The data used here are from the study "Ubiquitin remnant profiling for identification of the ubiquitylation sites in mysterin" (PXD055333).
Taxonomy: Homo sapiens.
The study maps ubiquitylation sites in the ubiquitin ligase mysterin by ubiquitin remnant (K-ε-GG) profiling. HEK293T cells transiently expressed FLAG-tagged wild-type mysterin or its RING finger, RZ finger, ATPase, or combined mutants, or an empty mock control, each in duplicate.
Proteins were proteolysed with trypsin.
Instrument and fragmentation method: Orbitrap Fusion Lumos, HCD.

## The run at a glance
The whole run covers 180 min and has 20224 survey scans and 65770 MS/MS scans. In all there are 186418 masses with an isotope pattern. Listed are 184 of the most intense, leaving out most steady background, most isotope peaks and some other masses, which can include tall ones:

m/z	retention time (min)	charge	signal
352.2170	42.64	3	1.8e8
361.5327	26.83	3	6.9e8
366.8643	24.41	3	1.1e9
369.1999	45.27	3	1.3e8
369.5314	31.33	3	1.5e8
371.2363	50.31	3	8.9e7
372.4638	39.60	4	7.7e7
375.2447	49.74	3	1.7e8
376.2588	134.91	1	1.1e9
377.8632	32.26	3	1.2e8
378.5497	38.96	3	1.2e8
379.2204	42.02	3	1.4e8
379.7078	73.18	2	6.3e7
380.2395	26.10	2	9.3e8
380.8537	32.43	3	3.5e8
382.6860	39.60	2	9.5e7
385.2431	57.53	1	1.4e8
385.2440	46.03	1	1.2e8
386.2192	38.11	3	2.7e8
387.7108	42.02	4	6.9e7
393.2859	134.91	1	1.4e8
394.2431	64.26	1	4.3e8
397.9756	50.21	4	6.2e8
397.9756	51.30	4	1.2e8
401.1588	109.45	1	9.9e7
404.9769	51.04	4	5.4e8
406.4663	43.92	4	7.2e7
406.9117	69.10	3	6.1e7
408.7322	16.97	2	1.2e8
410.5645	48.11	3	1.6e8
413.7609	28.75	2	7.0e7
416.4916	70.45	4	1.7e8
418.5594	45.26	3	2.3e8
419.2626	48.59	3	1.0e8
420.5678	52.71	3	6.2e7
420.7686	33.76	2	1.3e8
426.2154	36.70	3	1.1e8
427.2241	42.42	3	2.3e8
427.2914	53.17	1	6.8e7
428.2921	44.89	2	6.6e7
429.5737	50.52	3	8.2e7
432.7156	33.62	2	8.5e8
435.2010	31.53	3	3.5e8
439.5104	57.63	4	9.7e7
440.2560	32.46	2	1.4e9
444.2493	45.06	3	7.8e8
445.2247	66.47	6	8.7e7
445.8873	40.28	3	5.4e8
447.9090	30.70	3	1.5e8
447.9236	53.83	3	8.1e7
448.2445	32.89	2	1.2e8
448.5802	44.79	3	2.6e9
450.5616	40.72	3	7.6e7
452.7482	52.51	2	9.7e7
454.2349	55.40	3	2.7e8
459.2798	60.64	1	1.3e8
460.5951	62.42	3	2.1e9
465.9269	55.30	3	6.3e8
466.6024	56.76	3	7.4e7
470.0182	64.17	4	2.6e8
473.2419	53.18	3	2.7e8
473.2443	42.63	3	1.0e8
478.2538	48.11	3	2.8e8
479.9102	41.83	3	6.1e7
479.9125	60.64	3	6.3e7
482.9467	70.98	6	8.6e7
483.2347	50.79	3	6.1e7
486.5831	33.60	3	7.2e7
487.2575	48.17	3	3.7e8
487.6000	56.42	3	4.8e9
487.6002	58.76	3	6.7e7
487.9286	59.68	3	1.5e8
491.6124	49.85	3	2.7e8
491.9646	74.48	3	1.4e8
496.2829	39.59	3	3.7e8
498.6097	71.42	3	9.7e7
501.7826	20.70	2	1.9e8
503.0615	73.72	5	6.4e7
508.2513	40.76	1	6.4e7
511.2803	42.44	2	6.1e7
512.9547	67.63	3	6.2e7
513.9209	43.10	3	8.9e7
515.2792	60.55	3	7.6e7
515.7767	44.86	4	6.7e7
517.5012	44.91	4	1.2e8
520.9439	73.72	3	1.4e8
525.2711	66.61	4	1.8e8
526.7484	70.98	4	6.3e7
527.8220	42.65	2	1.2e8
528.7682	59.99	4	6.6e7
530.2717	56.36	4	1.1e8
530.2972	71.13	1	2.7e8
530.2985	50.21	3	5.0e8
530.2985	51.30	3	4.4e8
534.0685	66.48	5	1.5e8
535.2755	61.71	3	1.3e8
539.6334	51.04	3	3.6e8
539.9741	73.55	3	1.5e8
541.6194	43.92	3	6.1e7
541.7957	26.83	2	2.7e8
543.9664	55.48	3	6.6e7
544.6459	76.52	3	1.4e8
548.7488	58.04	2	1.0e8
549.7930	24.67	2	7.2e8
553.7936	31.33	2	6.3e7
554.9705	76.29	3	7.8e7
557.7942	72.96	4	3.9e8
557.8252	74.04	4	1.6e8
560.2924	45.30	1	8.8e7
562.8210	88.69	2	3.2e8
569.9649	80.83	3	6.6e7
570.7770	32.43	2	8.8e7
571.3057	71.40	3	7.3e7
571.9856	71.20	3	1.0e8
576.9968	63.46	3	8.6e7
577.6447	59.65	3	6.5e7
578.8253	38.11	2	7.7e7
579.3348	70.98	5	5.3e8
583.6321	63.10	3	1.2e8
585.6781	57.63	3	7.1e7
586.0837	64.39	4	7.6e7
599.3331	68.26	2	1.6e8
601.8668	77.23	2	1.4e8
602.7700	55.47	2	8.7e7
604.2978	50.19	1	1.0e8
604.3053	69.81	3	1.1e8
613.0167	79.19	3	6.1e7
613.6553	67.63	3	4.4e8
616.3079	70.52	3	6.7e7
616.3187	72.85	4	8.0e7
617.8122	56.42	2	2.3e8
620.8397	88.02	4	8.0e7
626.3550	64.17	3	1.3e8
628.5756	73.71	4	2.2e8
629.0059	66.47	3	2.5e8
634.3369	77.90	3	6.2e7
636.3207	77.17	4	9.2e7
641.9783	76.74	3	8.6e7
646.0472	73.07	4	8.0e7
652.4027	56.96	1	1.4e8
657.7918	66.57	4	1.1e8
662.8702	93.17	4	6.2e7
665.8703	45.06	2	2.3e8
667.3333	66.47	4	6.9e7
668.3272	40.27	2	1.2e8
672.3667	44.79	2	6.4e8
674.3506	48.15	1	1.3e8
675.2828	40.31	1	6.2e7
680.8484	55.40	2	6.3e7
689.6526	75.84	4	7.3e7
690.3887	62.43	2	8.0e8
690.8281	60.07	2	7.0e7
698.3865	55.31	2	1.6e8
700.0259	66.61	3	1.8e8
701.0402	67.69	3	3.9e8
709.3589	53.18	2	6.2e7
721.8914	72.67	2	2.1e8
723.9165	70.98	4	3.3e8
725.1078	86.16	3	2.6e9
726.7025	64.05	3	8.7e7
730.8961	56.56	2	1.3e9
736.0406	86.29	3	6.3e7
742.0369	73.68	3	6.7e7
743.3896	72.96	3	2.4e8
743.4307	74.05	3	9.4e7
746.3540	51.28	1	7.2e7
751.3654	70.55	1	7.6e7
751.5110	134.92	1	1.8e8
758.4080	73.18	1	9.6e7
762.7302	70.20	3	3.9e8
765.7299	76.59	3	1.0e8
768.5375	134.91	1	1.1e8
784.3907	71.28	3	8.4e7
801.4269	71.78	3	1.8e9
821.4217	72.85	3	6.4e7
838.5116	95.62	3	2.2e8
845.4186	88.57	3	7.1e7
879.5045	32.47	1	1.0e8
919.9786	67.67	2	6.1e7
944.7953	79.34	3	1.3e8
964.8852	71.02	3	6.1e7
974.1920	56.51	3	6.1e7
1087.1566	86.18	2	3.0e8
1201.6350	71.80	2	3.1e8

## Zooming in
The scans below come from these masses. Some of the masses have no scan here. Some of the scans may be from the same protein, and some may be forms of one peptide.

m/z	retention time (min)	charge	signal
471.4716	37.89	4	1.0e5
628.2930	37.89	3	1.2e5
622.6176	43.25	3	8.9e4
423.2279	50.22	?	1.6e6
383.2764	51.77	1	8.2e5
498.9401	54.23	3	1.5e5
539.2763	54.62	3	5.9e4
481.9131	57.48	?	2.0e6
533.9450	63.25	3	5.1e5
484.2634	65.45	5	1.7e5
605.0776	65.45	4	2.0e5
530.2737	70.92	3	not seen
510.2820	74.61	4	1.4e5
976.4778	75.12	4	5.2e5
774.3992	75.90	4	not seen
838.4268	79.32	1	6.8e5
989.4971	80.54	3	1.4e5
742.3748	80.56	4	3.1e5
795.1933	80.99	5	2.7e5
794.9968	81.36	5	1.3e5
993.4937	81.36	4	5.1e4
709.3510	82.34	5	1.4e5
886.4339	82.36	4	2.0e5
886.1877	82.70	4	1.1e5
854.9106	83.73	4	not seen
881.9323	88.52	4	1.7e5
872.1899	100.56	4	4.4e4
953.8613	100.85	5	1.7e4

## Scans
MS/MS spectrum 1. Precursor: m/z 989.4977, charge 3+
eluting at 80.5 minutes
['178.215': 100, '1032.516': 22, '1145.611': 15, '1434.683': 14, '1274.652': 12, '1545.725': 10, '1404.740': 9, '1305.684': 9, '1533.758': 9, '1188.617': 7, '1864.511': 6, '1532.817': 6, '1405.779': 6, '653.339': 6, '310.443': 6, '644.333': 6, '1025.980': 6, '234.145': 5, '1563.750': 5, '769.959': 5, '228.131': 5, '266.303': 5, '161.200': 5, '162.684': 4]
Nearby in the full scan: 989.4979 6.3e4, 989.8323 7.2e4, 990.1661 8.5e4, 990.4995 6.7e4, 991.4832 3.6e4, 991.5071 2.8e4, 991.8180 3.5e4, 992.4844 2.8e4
Labelled peaks: {"234.145": "y(2) +SK", "1032.516": "y(9)", "1145.611": "y(10) +I", "1274.652": "y(11) +E", "1434.683": "y(12) +C(+57.02)", "1305.684": "b(11)", "653.339": "b(11)^2", "1404.740": "b(12) +V", "1532.817": "b(13) +Q", "1545.725": "y(13)-NH3", "1188.617": "b(10)-H2O", "644.333": "b(11)-H2O^2"}
Candidates, best first:
1. EVVK(+114.04)HPSVESVVQC(+57.02)EIDEDVIQVSK (good)
Protein: Spermidine synthase (SRM, P19623)

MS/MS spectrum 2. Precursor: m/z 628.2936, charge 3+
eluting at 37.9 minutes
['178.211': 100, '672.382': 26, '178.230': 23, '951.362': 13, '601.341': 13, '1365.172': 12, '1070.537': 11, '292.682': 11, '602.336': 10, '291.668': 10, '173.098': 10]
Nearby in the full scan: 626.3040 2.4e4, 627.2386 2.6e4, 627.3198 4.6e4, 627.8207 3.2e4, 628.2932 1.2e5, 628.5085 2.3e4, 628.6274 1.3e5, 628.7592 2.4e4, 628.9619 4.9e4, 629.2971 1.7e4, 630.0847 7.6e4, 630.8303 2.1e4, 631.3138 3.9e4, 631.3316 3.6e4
Labelled peaks: {"601.341": "y(5)", "672.382": "y(6) +A", "951.362": "b(9)-H2O"}
Candidates, best first:
1. QHGDDASEEK(+114.04)AANQIR (tentative)
Protein: Inositol hexakisphosphate kinase 2 (IP6K2, Q9UHH9), if the peptide is right

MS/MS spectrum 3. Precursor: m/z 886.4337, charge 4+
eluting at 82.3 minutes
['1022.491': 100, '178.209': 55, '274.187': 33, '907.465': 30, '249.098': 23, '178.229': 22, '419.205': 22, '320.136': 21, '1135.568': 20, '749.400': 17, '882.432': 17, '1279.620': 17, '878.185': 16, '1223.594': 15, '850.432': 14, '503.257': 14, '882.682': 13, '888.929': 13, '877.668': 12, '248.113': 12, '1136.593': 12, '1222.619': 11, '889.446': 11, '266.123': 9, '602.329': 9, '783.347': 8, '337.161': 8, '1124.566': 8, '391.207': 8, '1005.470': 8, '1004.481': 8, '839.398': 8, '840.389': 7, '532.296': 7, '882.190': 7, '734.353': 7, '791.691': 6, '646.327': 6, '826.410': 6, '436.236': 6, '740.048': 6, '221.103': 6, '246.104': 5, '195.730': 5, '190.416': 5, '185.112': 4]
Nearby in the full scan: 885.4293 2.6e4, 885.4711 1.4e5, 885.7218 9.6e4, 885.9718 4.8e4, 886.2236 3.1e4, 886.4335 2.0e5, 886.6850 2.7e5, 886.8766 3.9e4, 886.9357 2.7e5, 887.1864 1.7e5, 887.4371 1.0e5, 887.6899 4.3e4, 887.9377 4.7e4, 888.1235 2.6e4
Labelled peaks: {"274.187": "y(2) +VR", "503.257": "y(4) +ND", "602.329": "y(5) +V", "749.400": "y(6) +F", "850.432": "y(7) +T", "907.465": "y(8) +G", "1022.491": "y(9) +N(+0.98)", "1135.568": "y(10) +L", "1222.619": "y(11) +S", "1279.620": "y(12) +G", "266.123": "b(2) +QH", "337.161": "b(3) +A", "436.236": "b(4) +V", "826.410": "b(7) +INY", "889.446": "y(8)-H2O", "1004.481": "y(9)-H2O", "1005.470": "y(9)-NH3", "248.113": "b(2)-H2O", "249.098": "b(2)-NH3", "320.136": "b(3)-NH3", "419.205": "b(4)-NH3", "532.296": "b(5)-NH3", "646.327": "b(6)-NH3", "888.929": "b(16)-NH3^2", "882.190": "prec-NH3^4"}
Candidates, best first:
1. QHAVINYDASTDEHLVK(+114.04)DLGSLN(+0.98)GTFVNDVR (good)
Protein: Centrosomal protein of 170 kDa (CEP170, Q5SW79)

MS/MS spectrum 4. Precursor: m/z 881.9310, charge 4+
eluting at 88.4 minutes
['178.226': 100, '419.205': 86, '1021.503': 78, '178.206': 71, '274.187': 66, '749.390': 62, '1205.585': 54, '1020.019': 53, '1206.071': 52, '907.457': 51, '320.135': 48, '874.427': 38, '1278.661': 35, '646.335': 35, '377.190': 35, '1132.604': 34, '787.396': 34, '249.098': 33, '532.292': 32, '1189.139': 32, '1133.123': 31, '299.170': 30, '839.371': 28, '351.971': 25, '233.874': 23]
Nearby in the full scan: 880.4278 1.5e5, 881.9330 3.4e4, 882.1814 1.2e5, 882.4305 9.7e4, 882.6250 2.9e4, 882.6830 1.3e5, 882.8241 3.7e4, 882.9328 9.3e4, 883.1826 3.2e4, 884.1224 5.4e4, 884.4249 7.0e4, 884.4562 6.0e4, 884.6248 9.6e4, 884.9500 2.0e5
Relative to scan 3, this peptide measures about 18.01 Da lighter. The peaks in common include that scan's y(2), y(6) and y(8).
Labelled peaks: {"274.187": "y(2) +VR", "749.390": "y(6)", "907.457": "y(8) +GT", "1021.503": "y(9) +N", "1278.661": "y(12) +GSL", "249.098": "b(2) +(-17.03)-QH", "320.135": "b(3) +A", "419.205": "b(4) +V", "532.292": "b(5) +I", "646.335": "b(6) +N", "839.371": "b(15)^2"}
Candidates, best first:
1. (-17.03)-QHAVINYDASTDEHLVK(+114.04)DLGSLNGTFVNDVR (good)
Protein: Centrosomal protein of 170 kDa (CEP170, Q5SW79)

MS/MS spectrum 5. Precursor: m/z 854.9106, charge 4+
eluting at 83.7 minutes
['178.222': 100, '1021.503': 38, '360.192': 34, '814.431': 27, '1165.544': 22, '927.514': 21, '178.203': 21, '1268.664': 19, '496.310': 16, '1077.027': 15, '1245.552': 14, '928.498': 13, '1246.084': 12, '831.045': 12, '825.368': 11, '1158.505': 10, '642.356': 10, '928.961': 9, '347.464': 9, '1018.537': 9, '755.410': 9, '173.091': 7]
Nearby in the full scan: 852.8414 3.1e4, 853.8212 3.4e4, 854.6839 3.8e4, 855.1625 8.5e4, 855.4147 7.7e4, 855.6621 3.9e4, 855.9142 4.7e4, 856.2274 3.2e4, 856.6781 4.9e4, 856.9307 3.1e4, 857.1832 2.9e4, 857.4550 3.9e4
Labelled peaks: {"1018.537": "y(7)", "1268.664": "y(9) +HL", "1021.503": "y(15)^2", "1165.544": "y(17)^2 +C(+57.02)Q", "1245.552": "y(18)^2 +C(+57.02)", "173.091": "b(2) +TA", "814.431": "b(8)", "927.514": "b(9) +L", "1077.027": "y(16)-NH3^2"}
Candidates, best first:
1. TALKEDGVLC(+57.02)C(+57.02)QGEC(+57.02)QWLHLDLIK(+114.04)EMR (good)
Protein: Spermidine synthase (SRM, P19623)

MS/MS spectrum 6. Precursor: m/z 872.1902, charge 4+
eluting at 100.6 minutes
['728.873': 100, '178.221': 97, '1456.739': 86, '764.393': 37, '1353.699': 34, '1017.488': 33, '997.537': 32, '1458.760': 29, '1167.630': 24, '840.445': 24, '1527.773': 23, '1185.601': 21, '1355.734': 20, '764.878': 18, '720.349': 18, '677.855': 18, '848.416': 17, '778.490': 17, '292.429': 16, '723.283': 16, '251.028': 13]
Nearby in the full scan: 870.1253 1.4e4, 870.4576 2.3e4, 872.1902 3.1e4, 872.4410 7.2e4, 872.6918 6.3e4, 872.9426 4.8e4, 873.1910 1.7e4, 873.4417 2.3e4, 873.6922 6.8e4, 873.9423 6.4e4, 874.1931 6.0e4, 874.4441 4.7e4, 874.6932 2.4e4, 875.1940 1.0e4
Labelled peaks: {"840.445": "y(6)", "1456.739": "y(11)", "728.873": "y(11)^2", "1527.773": "y(12) +A", "764.393": "y(12)^2", "1017.488": "y(16)^2", "997.537": "b(8)", "1167.630": "b(10) +VA", "1353.699": "b(12) +EG", "720.349": "y(11)-NH3^2"}
Candidates, best first:
1. KLEWPLTEVAEGVFETEAPGGYK(+114.04)FYLQNR (good)
Protein: Isoform 2 of Glyoxalase domain-containing protein 4 (GLOD4, Q9HC38-2) (or a close relative)

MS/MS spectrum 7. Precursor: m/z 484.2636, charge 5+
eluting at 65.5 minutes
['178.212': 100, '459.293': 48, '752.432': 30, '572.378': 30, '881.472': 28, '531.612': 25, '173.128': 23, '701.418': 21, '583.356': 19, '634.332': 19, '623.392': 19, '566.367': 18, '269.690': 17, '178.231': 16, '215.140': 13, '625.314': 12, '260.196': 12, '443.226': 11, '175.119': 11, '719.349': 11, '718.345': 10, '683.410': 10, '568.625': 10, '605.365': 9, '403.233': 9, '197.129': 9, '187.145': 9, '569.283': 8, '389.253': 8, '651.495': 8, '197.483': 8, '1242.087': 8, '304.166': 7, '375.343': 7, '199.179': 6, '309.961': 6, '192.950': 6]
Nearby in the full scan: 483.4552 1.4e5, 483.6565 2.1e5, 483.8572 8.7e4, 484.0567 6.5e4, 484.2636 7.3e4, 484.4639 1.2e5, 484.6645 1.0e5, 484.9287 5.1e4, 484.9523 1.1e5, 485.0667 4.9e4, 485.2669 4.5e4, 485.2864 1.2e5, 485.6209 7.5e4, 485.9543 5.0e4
Labelled peaks: {"175.119": "y(1) +R", "634.332": "y(5)", "443.226": "y(8)^2 +GGH", "625.314": "y(11)^2 +HQV", "531.612": "y(14)^3 +PFV", "583.356": "b(5)"}
Candidates, best first:
1. AK(+114.04)GVLLEPFVHQVGGHSC(+57.02)VLR (good)
Protein: Inositol hexakisphosphate kinase 2 (IP6K2, Q9UHH9)

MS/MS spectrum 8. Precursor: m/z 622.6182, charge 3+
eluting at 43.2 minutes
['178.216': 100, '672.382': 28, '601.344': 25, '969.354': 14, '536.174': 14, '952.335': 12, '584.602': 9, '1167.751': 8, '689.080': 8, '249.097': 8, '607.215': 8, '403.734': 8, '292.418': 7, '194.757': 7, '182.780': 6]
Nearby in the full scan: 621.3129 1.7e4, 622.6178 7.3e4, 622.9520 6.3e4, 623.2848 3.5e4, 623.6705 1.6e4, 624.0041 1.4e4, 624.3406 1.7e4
Labelled peaks: {"601.344": "y(5)", "672.382": "y(6) +A", "249.097": "b(2) +(-17.03)-QH", "536.174": "b(5) +GDD", "607.215": "b(6) +A", "952.335": "b(9) +SEE"}
Candidates, best first:
1. (-17.03)-QHGDDASEEK(+114.04)AANQIR (good)
Protein: Inositol hexakisphosphate kinase 2 (IP6K2, Q9UHH9)

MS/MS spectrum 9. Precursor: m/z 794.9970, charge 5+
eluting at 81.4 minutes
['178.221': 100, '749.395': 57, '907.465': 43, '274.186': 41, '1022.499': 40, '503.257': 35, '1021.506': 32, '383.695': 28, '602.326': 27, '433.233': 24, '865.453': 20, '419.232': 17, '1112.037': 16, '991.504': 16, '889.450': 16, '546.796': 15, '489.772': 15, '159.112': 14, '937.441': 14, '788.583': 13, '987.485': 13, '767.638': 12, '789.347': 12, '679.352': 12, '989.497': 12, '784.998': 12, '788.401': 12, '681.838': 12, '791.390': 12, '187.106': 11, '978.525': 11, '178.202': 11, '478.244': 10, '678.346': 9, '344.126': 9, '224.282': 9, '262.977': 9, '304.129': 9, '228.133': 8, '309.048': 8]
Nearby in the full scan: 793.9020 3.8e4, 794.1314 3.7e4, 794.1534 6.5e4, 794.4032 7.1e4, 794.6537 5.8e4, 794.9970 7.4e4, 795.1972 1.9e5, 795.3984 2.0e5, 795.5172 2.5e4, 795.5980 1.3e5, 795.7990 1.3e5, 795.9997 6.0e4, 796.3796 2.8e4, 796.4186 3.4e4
Against scan 3, this peptide measures about 428.24 Da heavier. The peaks in common include scan 3's y(2), y(4), y(5), y(6) and y(8).
Labelled peaks: {"274.186": "y(2) +VR", "503.257": "y(4) +ND", "602.326": "y(5) +V", "749.395": "y(6) +F", "907.465": "y(8) +GT", "1021.506": "y(9) +N", "187.106": "b(2) +SV", "383.695": "b(7)^2", "865.453": "b(8) +V", "433.233": "b(8)^2", "978.525": "b(9) +I", "489.772": "b(9)^2", "546.796": "b(10)^2 +N", "937.441": "b(17)^2", "1112.037": "b(20)^2 +HLV", "889.450": "y(8)-H2O", "159.112": "a(2)", "791.390": "prec-H2O^5", "228.133": "IN internal"}
Candidates, best first:
1. SVDKQHAVINYDASTDEHLVK(+114.04)DLGSLNGTFVNDVR (good)
Protein: Centrosomal protein of 170 kDa (CEP170, Q5SW79)

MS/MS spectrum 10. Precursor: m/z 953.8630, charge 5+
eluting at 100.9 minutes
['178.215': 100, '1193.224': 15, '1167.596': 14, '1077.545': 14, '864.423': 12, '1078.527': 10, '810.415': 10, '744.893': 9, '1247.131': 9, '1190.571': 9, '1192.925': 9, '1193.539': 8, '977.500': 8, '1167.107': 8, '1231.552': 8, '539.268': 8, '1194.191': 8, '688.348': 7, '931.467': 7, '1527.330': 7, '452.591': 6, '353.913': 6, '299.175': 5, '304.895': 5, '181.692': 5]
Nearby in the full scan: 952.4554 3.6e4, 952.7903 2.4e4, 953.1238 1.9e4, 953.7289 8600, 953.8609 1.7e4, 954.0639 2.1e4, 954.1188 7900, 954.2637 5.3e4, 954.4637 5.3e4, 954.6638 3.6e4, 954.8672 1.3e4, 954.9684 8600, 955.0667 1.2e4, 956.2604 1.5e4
Labelled peaks: {"1077.545": "y(9)", "539.268": "y(9)^2", "688.348": "y(12)^2 +ANL", "744.893": "y(13)^2 +I", "810.415": "y(14)^2 +M", "864.423": "b(7)", "977.500": "b(8) +L", "931.467": "b(16)^2", "1193.539": "y(20)-NH3^2"}
Candidates, best first:
1. SK(+114.04)TYGNVLVLDGVIQC(+57.02)TERDEFSYQEMIANLPLC(+57.02)SHPNPR (tentative)
Protein: Spermidine synthase (SRM, P19623), if the peptide is right

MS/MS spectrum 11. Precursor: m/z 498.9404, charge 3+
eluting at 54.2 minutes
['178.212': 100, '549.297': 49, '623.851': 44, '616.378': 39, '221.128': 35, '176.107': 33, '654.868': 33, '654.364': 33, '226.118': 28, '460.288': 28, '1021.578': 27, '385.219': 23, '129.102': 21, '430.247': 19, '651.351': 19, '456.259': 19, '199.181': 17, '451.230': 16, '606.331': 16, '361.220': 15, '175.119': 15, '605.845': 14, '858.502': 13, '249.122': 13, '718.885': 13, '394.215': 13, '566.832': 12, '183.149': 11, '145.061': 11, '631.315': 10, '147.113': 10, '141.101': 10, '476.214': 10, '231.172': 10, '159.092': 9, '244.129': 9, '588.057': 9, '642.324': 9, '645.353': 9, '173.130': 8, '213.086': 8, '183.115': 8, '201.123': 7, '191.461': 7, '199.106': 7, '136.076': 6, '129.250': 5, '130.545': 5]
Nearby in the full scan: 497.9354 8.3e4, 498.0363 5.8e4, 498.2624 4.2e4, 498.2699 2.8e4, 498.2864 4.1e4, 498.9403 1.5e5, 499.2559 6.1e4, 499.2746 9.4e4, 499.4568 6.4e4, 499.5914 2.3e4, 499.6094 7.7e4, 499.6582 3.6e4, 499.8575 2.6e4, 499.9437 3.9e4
Labelled peaks: {"175.119": "y(1) +R", "361.220": "y(3) +SV", "460.288": "y(4) +V", "616.378": "y(6) +GV", "858.502": "y(7) +K(+114.04)", "1021.578": "y(8) +Y", "623.851": "y(10)^2 +PQ", "249.122": "b(2) +FT", "221.128": "a(2)", "631.315": "PQYK(+114.04) internal", "136.076": "imm. Y"}
Candidates, best first:
1. FTPQYK(+114.04)GVVSVR (firm)
Protein: Inositol hexakisphosphate kinase 2 (IP6K2, Q9UHH9)

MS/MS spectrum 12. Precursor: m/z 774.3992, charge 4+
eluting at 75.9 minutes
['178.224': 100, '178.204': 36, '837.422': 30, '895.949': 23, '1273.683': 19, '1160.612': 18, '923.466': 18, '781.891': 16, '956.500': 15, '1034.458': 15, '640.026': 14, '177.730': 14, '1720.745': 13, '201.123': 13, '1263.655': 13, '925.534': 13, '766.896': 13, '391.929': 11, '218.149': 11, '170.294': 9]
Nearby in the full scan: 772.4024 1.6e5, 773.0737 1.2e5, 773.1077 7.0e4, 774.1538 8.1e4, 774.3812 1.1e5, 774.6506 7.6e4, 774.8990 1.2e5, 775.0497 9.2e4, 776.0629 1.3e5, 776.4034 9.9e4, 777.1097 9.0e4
Labelled peaks: {"1160.612": "y(10)", "1273.683": "y(11) +I", "781.891": "y(13)^2 +C(+57.02)E", "766.896": "b(13)^2", "837.422": "y(14)-NH3^2", "201.123": "a(2)"}
Candidates, best first:
1. EVVK(+114.04)HPSVESVVQC(+57.02)EIDEDVIQVSKK (tentative)
Protein: Spermidine synthase (SRM, P19623), if the peptide is right

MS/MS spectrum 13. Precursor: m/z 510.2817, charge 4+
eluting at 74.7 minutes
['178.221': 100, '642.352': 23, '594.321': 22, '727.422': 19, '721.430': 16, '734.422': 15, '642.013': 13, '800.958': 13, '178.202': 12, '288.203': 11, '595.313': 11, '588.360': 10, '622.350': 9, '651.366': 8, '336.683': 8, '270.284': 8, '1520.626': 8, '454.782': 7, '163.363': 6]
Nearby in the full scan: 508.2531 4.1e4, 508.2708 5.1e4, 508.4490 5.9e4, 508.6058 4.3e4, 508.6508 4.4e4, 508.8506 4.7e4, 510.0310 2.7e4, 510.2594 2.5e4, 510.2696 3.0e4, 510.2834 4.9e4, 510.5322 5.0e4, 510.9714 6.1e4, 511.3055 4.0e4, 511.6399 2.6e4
Labelled peaks: no ion series assigned
Candidates, best first: none found

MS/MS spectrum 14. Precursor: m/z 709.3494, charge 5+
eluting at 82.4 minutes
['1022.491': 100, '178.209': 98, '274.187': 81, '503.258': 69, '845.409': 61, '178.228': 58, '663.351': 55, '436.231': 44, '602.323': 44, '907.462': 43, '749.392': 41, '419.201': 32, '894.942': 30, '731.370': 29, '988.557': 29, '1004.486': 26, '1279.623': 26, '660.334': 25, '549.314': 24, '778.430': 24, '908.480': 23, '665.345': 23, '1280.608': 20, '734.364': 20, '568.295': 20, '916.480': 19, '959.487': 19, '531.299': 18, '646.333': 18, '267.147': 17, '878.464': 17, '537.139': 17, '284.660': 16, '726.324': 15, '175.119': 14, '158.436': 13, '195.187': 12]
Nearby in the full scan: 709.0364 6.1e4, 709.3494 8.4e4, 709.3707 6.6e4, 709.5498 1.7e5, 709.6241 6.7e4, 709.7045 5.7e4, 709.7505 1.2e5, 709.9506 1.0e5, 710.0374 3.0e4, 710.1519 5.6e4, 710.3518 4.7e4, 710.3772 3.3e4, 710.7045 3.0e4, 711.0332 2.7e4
The same neutral mass as scan 3, in a different charge state and at about the same time. Recurring here: that scan's b(4), y(2), y(4), y(5), y(6), y(8), y(9) and y(12).
Labelled peaks: {"175.119": "y(1) +R", "274.187": "y(2) +V", "503.258": "y(4) +ND", "602.323": "y(5) +V", "749.392": "y(6) +F", "907.462": "y(8) +GT", "1022.491": "y(9) +N(+0.98)", "568.295": "y(10)^2 +L", "1279.623": "y(12) +GS", "436.231": "b(4)", "549.314": "b(5) +I", "663.351": "b(6) +N", "1004.486": "y(9)-H2O", "419.201": "b(4)-NH3", "531.299": "b(5)-H2O", "646.333": "b(6)-NH3"}
Candidates, best first:
1. QHAVINYDASTDEHLVK(+114.04)DLGSLN(+0.98)GTFVNDVR (good)
Protein: Centrosomal protein of 170 kDa (CEP170, Q5SW79)

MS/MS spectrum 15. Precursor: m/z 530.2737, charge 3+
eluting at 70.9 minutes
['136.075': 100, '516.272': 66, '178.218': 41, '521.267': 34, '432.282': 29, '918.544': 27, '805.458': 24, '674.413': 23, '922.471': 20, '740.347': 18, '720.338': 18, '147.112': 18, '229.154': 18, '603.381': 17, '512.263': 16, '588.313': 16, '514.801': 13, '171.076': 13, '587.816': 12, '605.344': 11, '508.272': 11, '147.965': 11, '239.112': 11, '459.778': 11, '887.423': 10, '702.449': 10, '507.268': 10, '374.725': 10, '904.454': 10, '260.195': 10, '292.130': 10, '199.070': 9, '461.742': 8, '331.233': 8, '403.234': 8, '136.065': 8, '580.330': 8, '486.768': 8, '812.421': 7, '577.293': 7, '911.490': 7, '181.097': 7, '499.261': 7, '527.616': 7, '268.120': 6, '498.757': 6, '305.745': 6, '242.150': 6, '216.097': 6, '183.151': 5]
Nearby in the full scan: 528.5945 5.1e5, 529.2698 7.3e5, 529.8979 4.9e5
Labelled peaks: {"147.112": "y(1) +K", "260.195": "y(2) +L", "331.233": "y(3) +A", "432.282": "y(4) +T", "674.413": "y(5) +K(+114.04)", "805.458": "y(6) +M", "403.234": "y(6)^2", "918.544": "y(7) +L", "459.778": "y(7)^2", "605.344": "y(9)^2 +YQ", "514.801": "y(8)-H2O^2", "199.070": "b(2)-H2O", "588.313": "LMK(+114.04)T internal", "136.075": "imm. Y"}
Candidates, best first:
1. ESYYQLMK(+114.04)TALK (firm)
Protein: Spermidine synthase (SRM, P19623)
Apparently also in the isolation window: SRFWYFVSQLKK, charge 3, m/z 530.29; its peaks: y(5) 603.381, y(6) 702.449, b(5) 740.347, b(6) 887.423

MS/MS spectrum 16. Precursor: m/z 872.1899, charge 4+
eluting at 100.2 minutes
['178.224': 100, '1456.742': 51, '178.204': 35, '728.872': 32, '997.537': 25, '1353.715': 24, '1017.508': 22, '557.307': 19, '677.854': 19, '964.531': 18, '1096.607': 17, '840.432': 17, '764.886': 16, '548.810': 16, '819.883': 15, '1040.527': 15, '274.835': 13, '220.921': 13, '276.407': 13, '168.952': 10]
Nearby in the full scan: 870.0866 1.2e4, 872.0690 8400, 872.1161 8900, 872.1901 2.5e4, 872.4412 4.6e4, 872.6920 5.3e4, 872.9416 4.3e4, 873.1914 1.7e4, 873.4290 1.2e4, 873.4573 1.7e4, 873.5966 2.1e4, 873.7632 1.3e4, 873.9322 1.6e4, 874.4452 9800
The same precursor as scan 6 and at about the same time. Recurring here: scan 6's b(8), b(12), y(6), y(11), y(11)^2 and y(16)^2.
Labelled peaks: {"840.432": "y(6)", "1456.742": "y(11)", "728.872": "y(11)^2", "1017.508": "y(16)^2", "557.307": "b(4)", "997.537": "b(8)", "1096.607": "b(9) +V", "548.810": "b(9)^2", "1353.715": "b(12) +AEG"}
Candidates, best first:
1. KLEWPLTEVAEGVFETEAPGGYK(+114.04)FYLQNR (good)
Protein: Isoform 2 of Glyoxalase domain-containing protein 4 (GLOD4, Q9HC38-2) (or a close relative)

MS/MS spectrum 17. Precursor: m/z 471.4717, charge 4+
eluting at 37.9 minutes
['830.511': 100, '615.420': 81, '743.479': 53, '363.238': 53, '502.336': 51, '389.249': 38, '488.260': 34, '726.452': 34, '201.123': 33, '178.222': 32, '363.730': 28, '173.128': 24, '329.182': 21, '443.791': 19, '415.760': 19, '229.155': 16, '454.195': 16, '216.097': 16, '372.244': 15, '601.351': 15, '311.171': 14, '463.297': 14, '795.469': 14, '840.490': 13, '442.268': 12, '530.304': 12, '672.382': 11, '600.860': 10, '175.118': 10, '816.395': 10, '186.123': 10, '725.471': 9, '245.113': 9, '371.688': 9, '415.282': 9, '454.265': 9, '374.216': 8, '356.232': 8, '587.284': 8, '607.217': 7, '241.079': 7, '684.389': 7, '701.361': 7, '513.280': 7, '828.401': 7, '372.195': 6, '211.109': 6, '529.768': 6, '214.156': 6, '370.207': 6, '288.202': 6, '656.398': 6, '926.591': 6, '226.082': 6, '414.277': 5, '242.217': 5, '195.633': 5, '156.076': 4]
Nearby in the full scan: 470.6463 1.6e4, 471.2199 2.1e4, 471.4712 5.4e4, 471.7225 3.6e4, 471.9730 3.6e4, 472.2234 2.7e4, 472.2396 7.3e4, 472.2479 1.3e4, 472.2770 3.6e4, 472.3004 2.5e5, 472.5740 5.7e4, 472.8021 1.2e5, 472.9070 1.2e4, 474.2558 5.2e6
Labelled peaks: {"175.118": "y(1) +R", "288.202": "y(2) +I", "530.304": "y(4) +NQ", "672.382": "y(6) +AA", "513.280": "y(4)-NH3", "607.217": "b(6)-NH3"}
Candidates, best first:
1. QHGDDASEEK(+114.04)AANQIR (good)
Protein: Inositol hexakisphosphate kinase 2 (IP6K2, Q9UHH9)

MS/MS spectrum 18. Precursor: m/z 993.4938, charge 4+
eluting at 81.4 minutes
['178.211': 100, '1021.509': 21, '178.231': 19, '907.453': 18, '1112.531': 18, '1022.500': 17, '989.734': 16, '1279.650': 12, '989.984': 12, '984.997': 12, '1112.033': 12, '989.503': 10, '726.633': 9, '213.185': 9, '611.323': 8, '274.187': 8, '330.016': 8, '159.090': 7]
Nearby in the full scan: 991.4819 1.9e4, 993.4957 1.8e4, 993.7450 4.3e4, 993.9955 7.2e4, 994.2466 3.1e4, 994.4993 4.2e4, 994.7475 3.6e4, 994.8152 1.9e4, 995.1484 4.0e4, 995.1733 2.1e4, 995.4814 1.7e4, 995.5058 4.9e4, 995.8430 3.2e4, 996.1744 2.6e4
Labelled peaks: {"274.187": "y(2) +VR", "907.453": "y(8)", "1021.509": "y(9) +N", "611.323": "y(11)^2 +SL", "1112.033": "b(20)^2", "1112.531": "b(20)^2 isotope"}
Candidates, best first:
1. SVDKQHAVINYDASTDEHLVK(+114.04)DLGSLNGTFVNDVR (tentative)
2. SVDK(+114.04)QHAVINYDASTDEHLVKDLGSLNGTFVNDVR (speculative)
Protein: Centrosomal protein of 170 kDa (CEP170, Q5SW79), if the peptide is right

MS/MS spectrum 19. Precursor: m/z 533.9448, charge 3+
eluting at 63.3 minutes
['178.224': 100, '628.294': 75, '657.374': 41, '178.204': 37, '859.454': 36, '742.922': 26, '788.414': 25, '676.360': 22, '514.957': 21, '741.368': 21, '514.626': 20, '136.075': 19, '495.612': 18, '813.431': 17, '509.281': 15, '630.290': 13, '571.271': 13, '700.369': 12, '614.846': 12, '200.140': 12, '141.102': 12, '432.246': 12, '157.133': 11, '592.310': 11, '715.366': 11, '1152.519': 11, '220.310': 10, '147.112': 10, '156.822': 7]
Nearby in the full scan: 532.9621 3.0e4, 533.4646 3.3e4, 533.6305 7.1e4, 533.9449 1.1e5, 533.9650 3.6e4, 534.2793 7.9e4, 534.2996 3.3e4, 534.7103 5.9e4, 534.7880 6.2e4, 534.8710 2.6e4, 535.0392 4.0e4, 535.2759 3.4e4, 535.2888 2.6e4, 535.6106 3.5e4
Labelled peaks: {"147.112": "y(1) +K", "571.271": "y(5)", "628.294": "y(6) +G", "741.368": "y(7) +I", "657.374": "b(5)", "788.414": "b(6) +M", "859.454": "b(7) +A", "136.075": "imm. Y"}
Candidates, best first:
1. K(+114.04)FLPGMAIGYSSSK (good)
Protein: Spermidine synthase (SRM, P19623)

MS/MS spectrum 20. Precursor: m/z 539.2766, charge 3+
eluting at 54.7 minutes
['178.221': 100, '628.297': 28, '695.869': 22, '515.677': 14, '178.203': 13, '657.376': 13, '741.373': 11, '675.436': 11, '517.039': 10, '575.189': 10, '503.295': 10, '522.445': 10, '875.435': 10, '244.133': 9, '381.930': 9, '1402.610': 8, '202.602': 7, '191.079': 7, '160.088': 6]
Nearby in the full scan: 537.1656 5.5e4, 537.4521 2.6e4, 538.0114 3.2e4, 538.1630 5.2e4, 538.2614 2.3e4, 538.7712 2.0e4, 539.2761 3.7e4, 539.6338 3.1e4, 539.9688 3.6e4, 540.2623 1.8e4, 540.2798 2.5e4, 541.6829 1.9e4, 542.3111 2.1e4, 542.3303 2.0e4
Against scan 19, this peptide measures about 16.00 Da heavier. Recurring here: that scan's b(5), y(6) and y(7). Shifted by that mass: scan 19's b(7) to 875.435.
Labelled peaks: {"628.297": "y(6)", "741.373": "y(7) +I", "503.295": "b(3) +K(+114.04)FL", "657.376": "b(5) +PG", "875.435": "b(7) +M(+15.99)A"}
Candidates, best first:
1. K(+114.04)FLPGM(+15.99)AIGYSSSK (good)
Protein: Spermidine synthase (SRM, P19623)

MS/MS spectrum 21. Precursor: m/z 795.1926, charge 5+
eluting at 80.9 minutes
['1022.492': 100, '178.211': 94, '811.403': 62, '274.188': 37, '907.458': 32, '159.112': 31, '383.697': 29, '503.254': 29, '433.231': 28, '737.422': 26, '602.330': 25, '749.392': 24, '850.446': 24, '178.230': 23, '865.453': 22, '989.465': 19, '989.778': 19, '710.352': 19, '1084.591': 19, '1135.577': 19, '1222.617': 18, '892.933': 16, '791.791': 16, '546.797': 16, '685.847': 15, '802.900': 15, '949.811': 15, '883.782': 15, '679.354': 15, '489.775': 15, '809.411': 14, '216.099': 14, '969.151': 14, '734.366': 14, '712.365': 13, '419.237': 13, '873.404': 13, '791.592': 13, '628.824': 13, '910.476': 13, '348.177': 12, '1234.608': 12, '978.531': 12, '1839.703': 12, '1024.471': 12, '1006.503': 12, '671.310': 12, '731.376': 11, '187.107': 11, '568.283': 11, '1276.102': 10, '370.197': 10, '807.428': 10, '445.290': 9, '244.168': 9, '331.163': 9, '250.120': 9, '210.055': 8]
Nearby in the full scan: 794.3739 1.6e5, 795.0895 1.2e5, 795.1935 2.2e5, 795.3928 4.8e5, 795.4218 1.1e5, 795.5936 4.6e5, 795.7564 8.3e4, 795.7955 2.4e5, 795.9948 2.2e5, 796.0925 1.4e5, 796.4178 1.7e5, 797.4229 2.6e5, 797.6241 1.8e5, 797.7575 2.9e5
Compared with scan 9, this peptide measures about 0.98 Da heavier. Shared peaks include scan 9's b(9), b(9)^2, b(10)^2, y(2), y(4), y(5), y(6) and y(8). Moved by the same mass: that scan's y(9) to 1022.492.
Labelled peaks: {"274.188": "y(2) +VR", "503.254": "y(4) +ND", "602.330": "y(5) +V", "749.392": "y(6) +F", "850.446": "y(7) +T", "907.458": "y(8) +G", "1022.492": "y(9) +N(+0.98)", "1135.577": "y(10) +L", "568.283": "y(10)^2", "1222.617": "y(11) +S", "187.107": "b(2) +SV", "348.177": "b(6)^2", "383.697": "b(7)^2 +A", "865.453": "b(8) +V", "433.231": "b(8)^2", "978.531": "b(9) +I", "489.775": "b(9)^2", "546.797": "b(10)^2 +N", "685.847": "b(12)^2 +YD", "731.376": "y(6)-H2O", "712.365": "b(13)-H2O^2", "159.112": "a(2)", "791.592": "prec-H2O^5", "791.791": "prec-NH3^5"}
Candidates, best first:
1. SVDKQHAVINYDASTDEHLVK(+114.04)DLGSLN(+0.98)GTFVNDVR (good)
Protein: Centrosomal protein of 170 kDa (CEP170, Q5SW79)

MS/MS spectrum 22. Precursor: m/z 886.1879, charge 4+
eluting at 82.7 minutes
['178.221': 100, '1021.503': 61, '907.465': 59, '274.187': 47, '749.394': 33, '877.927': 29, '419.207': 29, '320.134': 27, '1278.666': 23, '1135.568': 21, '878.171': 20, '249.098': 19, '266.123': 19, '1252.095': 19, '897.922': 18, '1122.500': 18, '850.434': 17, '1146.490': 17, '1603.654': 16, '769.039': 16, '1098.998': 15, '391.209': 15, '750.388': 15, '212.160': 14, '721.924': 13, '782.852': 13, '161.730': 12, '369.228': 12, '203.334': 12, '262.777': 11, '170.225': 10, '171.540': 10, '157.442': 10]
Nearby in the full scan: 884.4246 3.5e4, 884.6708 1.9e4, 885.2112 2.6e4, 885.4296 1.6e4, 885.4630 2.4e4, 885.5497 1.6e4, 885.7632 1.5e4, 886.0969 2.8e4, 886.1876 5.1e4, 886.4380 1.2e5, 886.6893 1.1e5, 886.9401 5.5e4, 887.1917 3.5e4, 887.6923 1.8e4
Against scan 3, the neutral mass is about 0.98 Da lighter. Recurring here: scan 3's b(2), y(2), y(6), y(7) and y(8). Shifted by that mass: scan 3's y(9) to 1021.503.
Labelled peaks: {"274.187": "y(2) +VR", "749.394": "y(6)", "850.434": "y(7) +T", "907.465": "y(8) +G", "1021.503": "y(9) +N", "1278.666": "y(12) +GSL", "266.123": "b(2) +QH", "249.098": "b(2)-NH3", "320.134": "b(3)-NH3", "419.207": "b(4)-NH3", "782.852": "b(14)-NH3^2", "1252.095": "b(22)-H2O^2"}
Candidates, best first:
1. QHAVINYDASTDEHLVK(+114.04)DLGSLNGTFVNDVR (tentative)
Protein: Centrosomal protein of 170 kDa (CEP170, Q5SW79), if the peptide is right

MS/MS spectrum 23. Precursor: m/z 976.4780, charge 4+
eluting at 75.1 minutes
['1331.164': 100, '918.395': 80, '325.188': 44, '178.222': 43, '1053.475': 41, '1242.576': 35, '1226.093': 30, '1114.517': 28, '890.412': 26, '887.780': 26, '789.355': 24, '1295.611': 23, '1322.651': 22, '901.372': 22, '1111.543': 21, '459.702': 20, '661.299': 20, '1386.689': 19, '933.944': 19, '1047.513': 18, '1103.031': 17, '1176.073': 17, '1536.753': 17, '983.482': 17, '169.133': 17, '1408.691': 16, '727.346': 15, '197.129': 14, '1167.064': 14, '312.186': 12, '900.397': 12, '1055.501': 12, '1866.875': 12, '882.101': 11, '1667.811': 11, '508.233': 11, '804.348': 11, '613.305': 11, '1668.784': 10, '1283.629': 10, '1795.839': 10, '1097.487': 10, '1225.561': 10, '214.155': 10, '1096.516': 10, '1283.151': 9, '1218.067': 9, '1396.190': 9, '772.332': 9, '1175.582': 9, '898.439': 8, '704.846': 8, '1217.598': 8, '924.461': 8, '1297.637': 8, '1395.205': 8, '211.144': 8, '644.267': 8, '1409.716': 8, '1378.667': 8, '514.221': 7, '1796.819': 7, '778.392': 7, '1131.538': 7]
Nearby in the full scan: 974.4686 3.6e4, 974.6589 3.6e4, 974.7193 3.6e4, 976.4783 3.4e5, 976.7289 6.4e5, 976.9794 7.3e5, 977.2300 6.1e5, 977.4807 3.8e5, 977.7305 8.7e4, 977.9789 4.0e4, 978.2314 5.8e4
Labelled peaks: {"613.305": "y(5)", "727.346": "y(6) +N", "890.412": "y(7) +Y", "1053.475": "y(8) +Y", "1295.611": "y(9) +K(+114.04)", "1408.691": "y(10) +L", "704.846": "y(10)^2", "1536.753": "y(11) +Q", "1667.811": "y(12) +M", "1795.839": "y(13) +Q", "898.439": "y(13)^2", "1866.875": "y(14) +A", "933.944": "y(14)^2", "983.482": "y(15)^2 +V", "1047.513": "y(16)^2 +Q", "1111.543": "y(17)^2 +Q", "1175.582": "y(18)^2 +Q", "1226.093": "y(19)^2 +T", "1331.164": "y(21)^2 +PL", "887.780": "y(21)^3", "1395.205": "y(22)^2 +Q", "514.221": "b(5)", "661.299": "b(6) +F", "789.355": "b(7) +Q", "918.395": "b(8) +E", "1114.517": "b(10) +PV", "1242.576": "b(11) +Q", "1103.031": "y(17)-NH3^2", "1167.064": "y(18)-NH3^2", "1322.651": "y(21)-NH3^2", "1386.689": "y(22)-NH3^2", "644.267": "b(6)-NH3", "772.332": "b(7)-NH3", "901.372": "b(8)-NH3", "1096.516": "b(10)-H2O", "1097.487": "b(10)-NH3", "1225.561": "b(11)-NH3", "169.133": "PV-CO internal", "197.129": "PV internal", "211.144": "PL internal", "325.188": "PVQ internal", "1176.073": "y(18)^2 isotope"}
Candidates, best first:
1. NPSTNFQEPVQPLTQQQVAQMQLK(+114.04)YYNSDVHR (firm)
Protein: Spermidine synthase (SRM, P19623)

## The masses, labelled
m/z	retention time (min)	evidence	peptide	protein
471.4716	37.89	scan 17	QHGDDASEEK(+114.04)AANQIR	IP6K2
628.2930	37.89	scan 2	QHGDDASEEK(+114.04)AANQIR (uncertain)	IP6K2, if the peptide is right
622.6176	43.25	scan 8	(-17.03)-QHGDDASEEK(+114.04)AANQIR	IP6K2
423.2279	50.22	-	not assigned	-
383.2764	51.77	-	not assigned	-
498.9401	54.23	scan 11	FTPQYK(+114.04)GVVSVR	IP6K2
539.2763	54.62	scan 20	K(+114.04)FLPGM(+15.99)AIGYSSSK	SRM
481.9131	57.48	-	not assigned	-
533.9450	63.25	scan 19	K(+114.04)FLPGMAIGYSSSK	SRM
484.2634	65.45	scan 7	AK(+114.04)GVLLEPFVHQVGGHSC(+57.02)VLR	IP6K2
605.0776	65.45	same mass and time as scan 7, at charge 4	AK(+114.04)GVLLEPFVHQVGGHSC(+57.02)VLR	IP6K2
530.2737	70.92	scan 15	ESYYQLMK(+114.04)TALK	SRM
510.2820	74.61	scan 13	not assigned	-
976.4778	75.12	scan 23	NPSTNFQEPVQPLTQQQVAQMQLK(+114.04)YYNSDVHR	SRM
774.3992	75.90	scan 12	EVVK(+114.04)HPSVESVVQC(+57.02)EIDEDVIQVSKK (uncertain)	SRM, if the peptide is right
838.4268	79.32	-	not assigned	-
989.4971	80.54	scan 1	EVVK(+114.04)HPSVESVVQC(+57.02)EIDEDVIQVSK	SRM
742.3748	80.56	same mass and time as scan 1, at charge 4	EVVK(+114.04)HPSVESVVQC(+57.02)EIDEDVIQVSK	SRM
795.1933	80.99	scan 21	SVDKQHAVINYDASTDEHLVK(+114.04)DLGSLN(+0.98)GTFVNDVR	CEP170
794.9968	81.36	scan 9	SVDKQHAVINYDASTDEHLVK(+114.04)DLGSLNGTFVNDVR	CEP170
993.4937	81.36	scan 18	SVDKQHAVINYDASTDEHLVK(+114.04)DLGSLNGTFVNDVR (only a guess)	CEP170, if the peptide is right
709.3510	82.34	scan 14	QHAVINYDASTDEHLVK(+114.04)DLGSLN(+0.98)GTFVNDVR	CEP170
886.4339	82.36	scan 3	QHAVINYDASTDEHLVK(+114.04)DLGSLN(+0.98)GTFVNDVR	CEP170
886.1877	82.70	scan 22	QHAVINYDASTDEHLVK(+114.04)DLGSLNGTFVNDVR (uncertain)	CEP170, if the peptide is right
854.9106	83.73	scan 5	TALKEDGVLC(+57.02)C(+57.02)QGEC(+57.02)QWLHLDLIK(+114.04)EMR	SRM
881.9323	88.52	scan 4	(-17.03)-QHAVINYDASTDEHLVK(+114.04)DLGSLNGTFVNDVR	CEP170
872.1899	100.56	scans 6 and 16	KLEWPLTEVAEGVFETEAPGGYK(+114.04)FYLQNR	GLOD4 (or a close relative)
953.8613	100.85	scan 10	SK(+114.04)TYGNVLVLDGVIQC(+57.02)TERDEFSYQEMIANLPLC(+57.02)SHPNPR (uncertain)	SRM, if the peptide is right

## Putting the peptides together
- Scans 1, 5, 15, 19, 20 and 23: 5 peptides of Spermidine synthase (SRM, P19623). These scans cover residues 110-148, 187-221 and 254-285 of its 302 residues. Scans 10 and 12 may belong here too.
- Scans 3, 4, 9, 14 and 21: 2 peptides of Centrosomal protein of 170 kDa (CEP170, Q5SW79). These scans cover residues 38-72 of its 1584 residues. Scans 18 and 22 may belong here too.
- Scans 7, 8, 11 and 17: 3 peptides of Inositol hexakisphosphate kinase 2 (IP6K2, Q9UHH9). These scans cover residues 14-34, 62-73 and 227-242 of its 426 residues. Scan 2 may belong here too.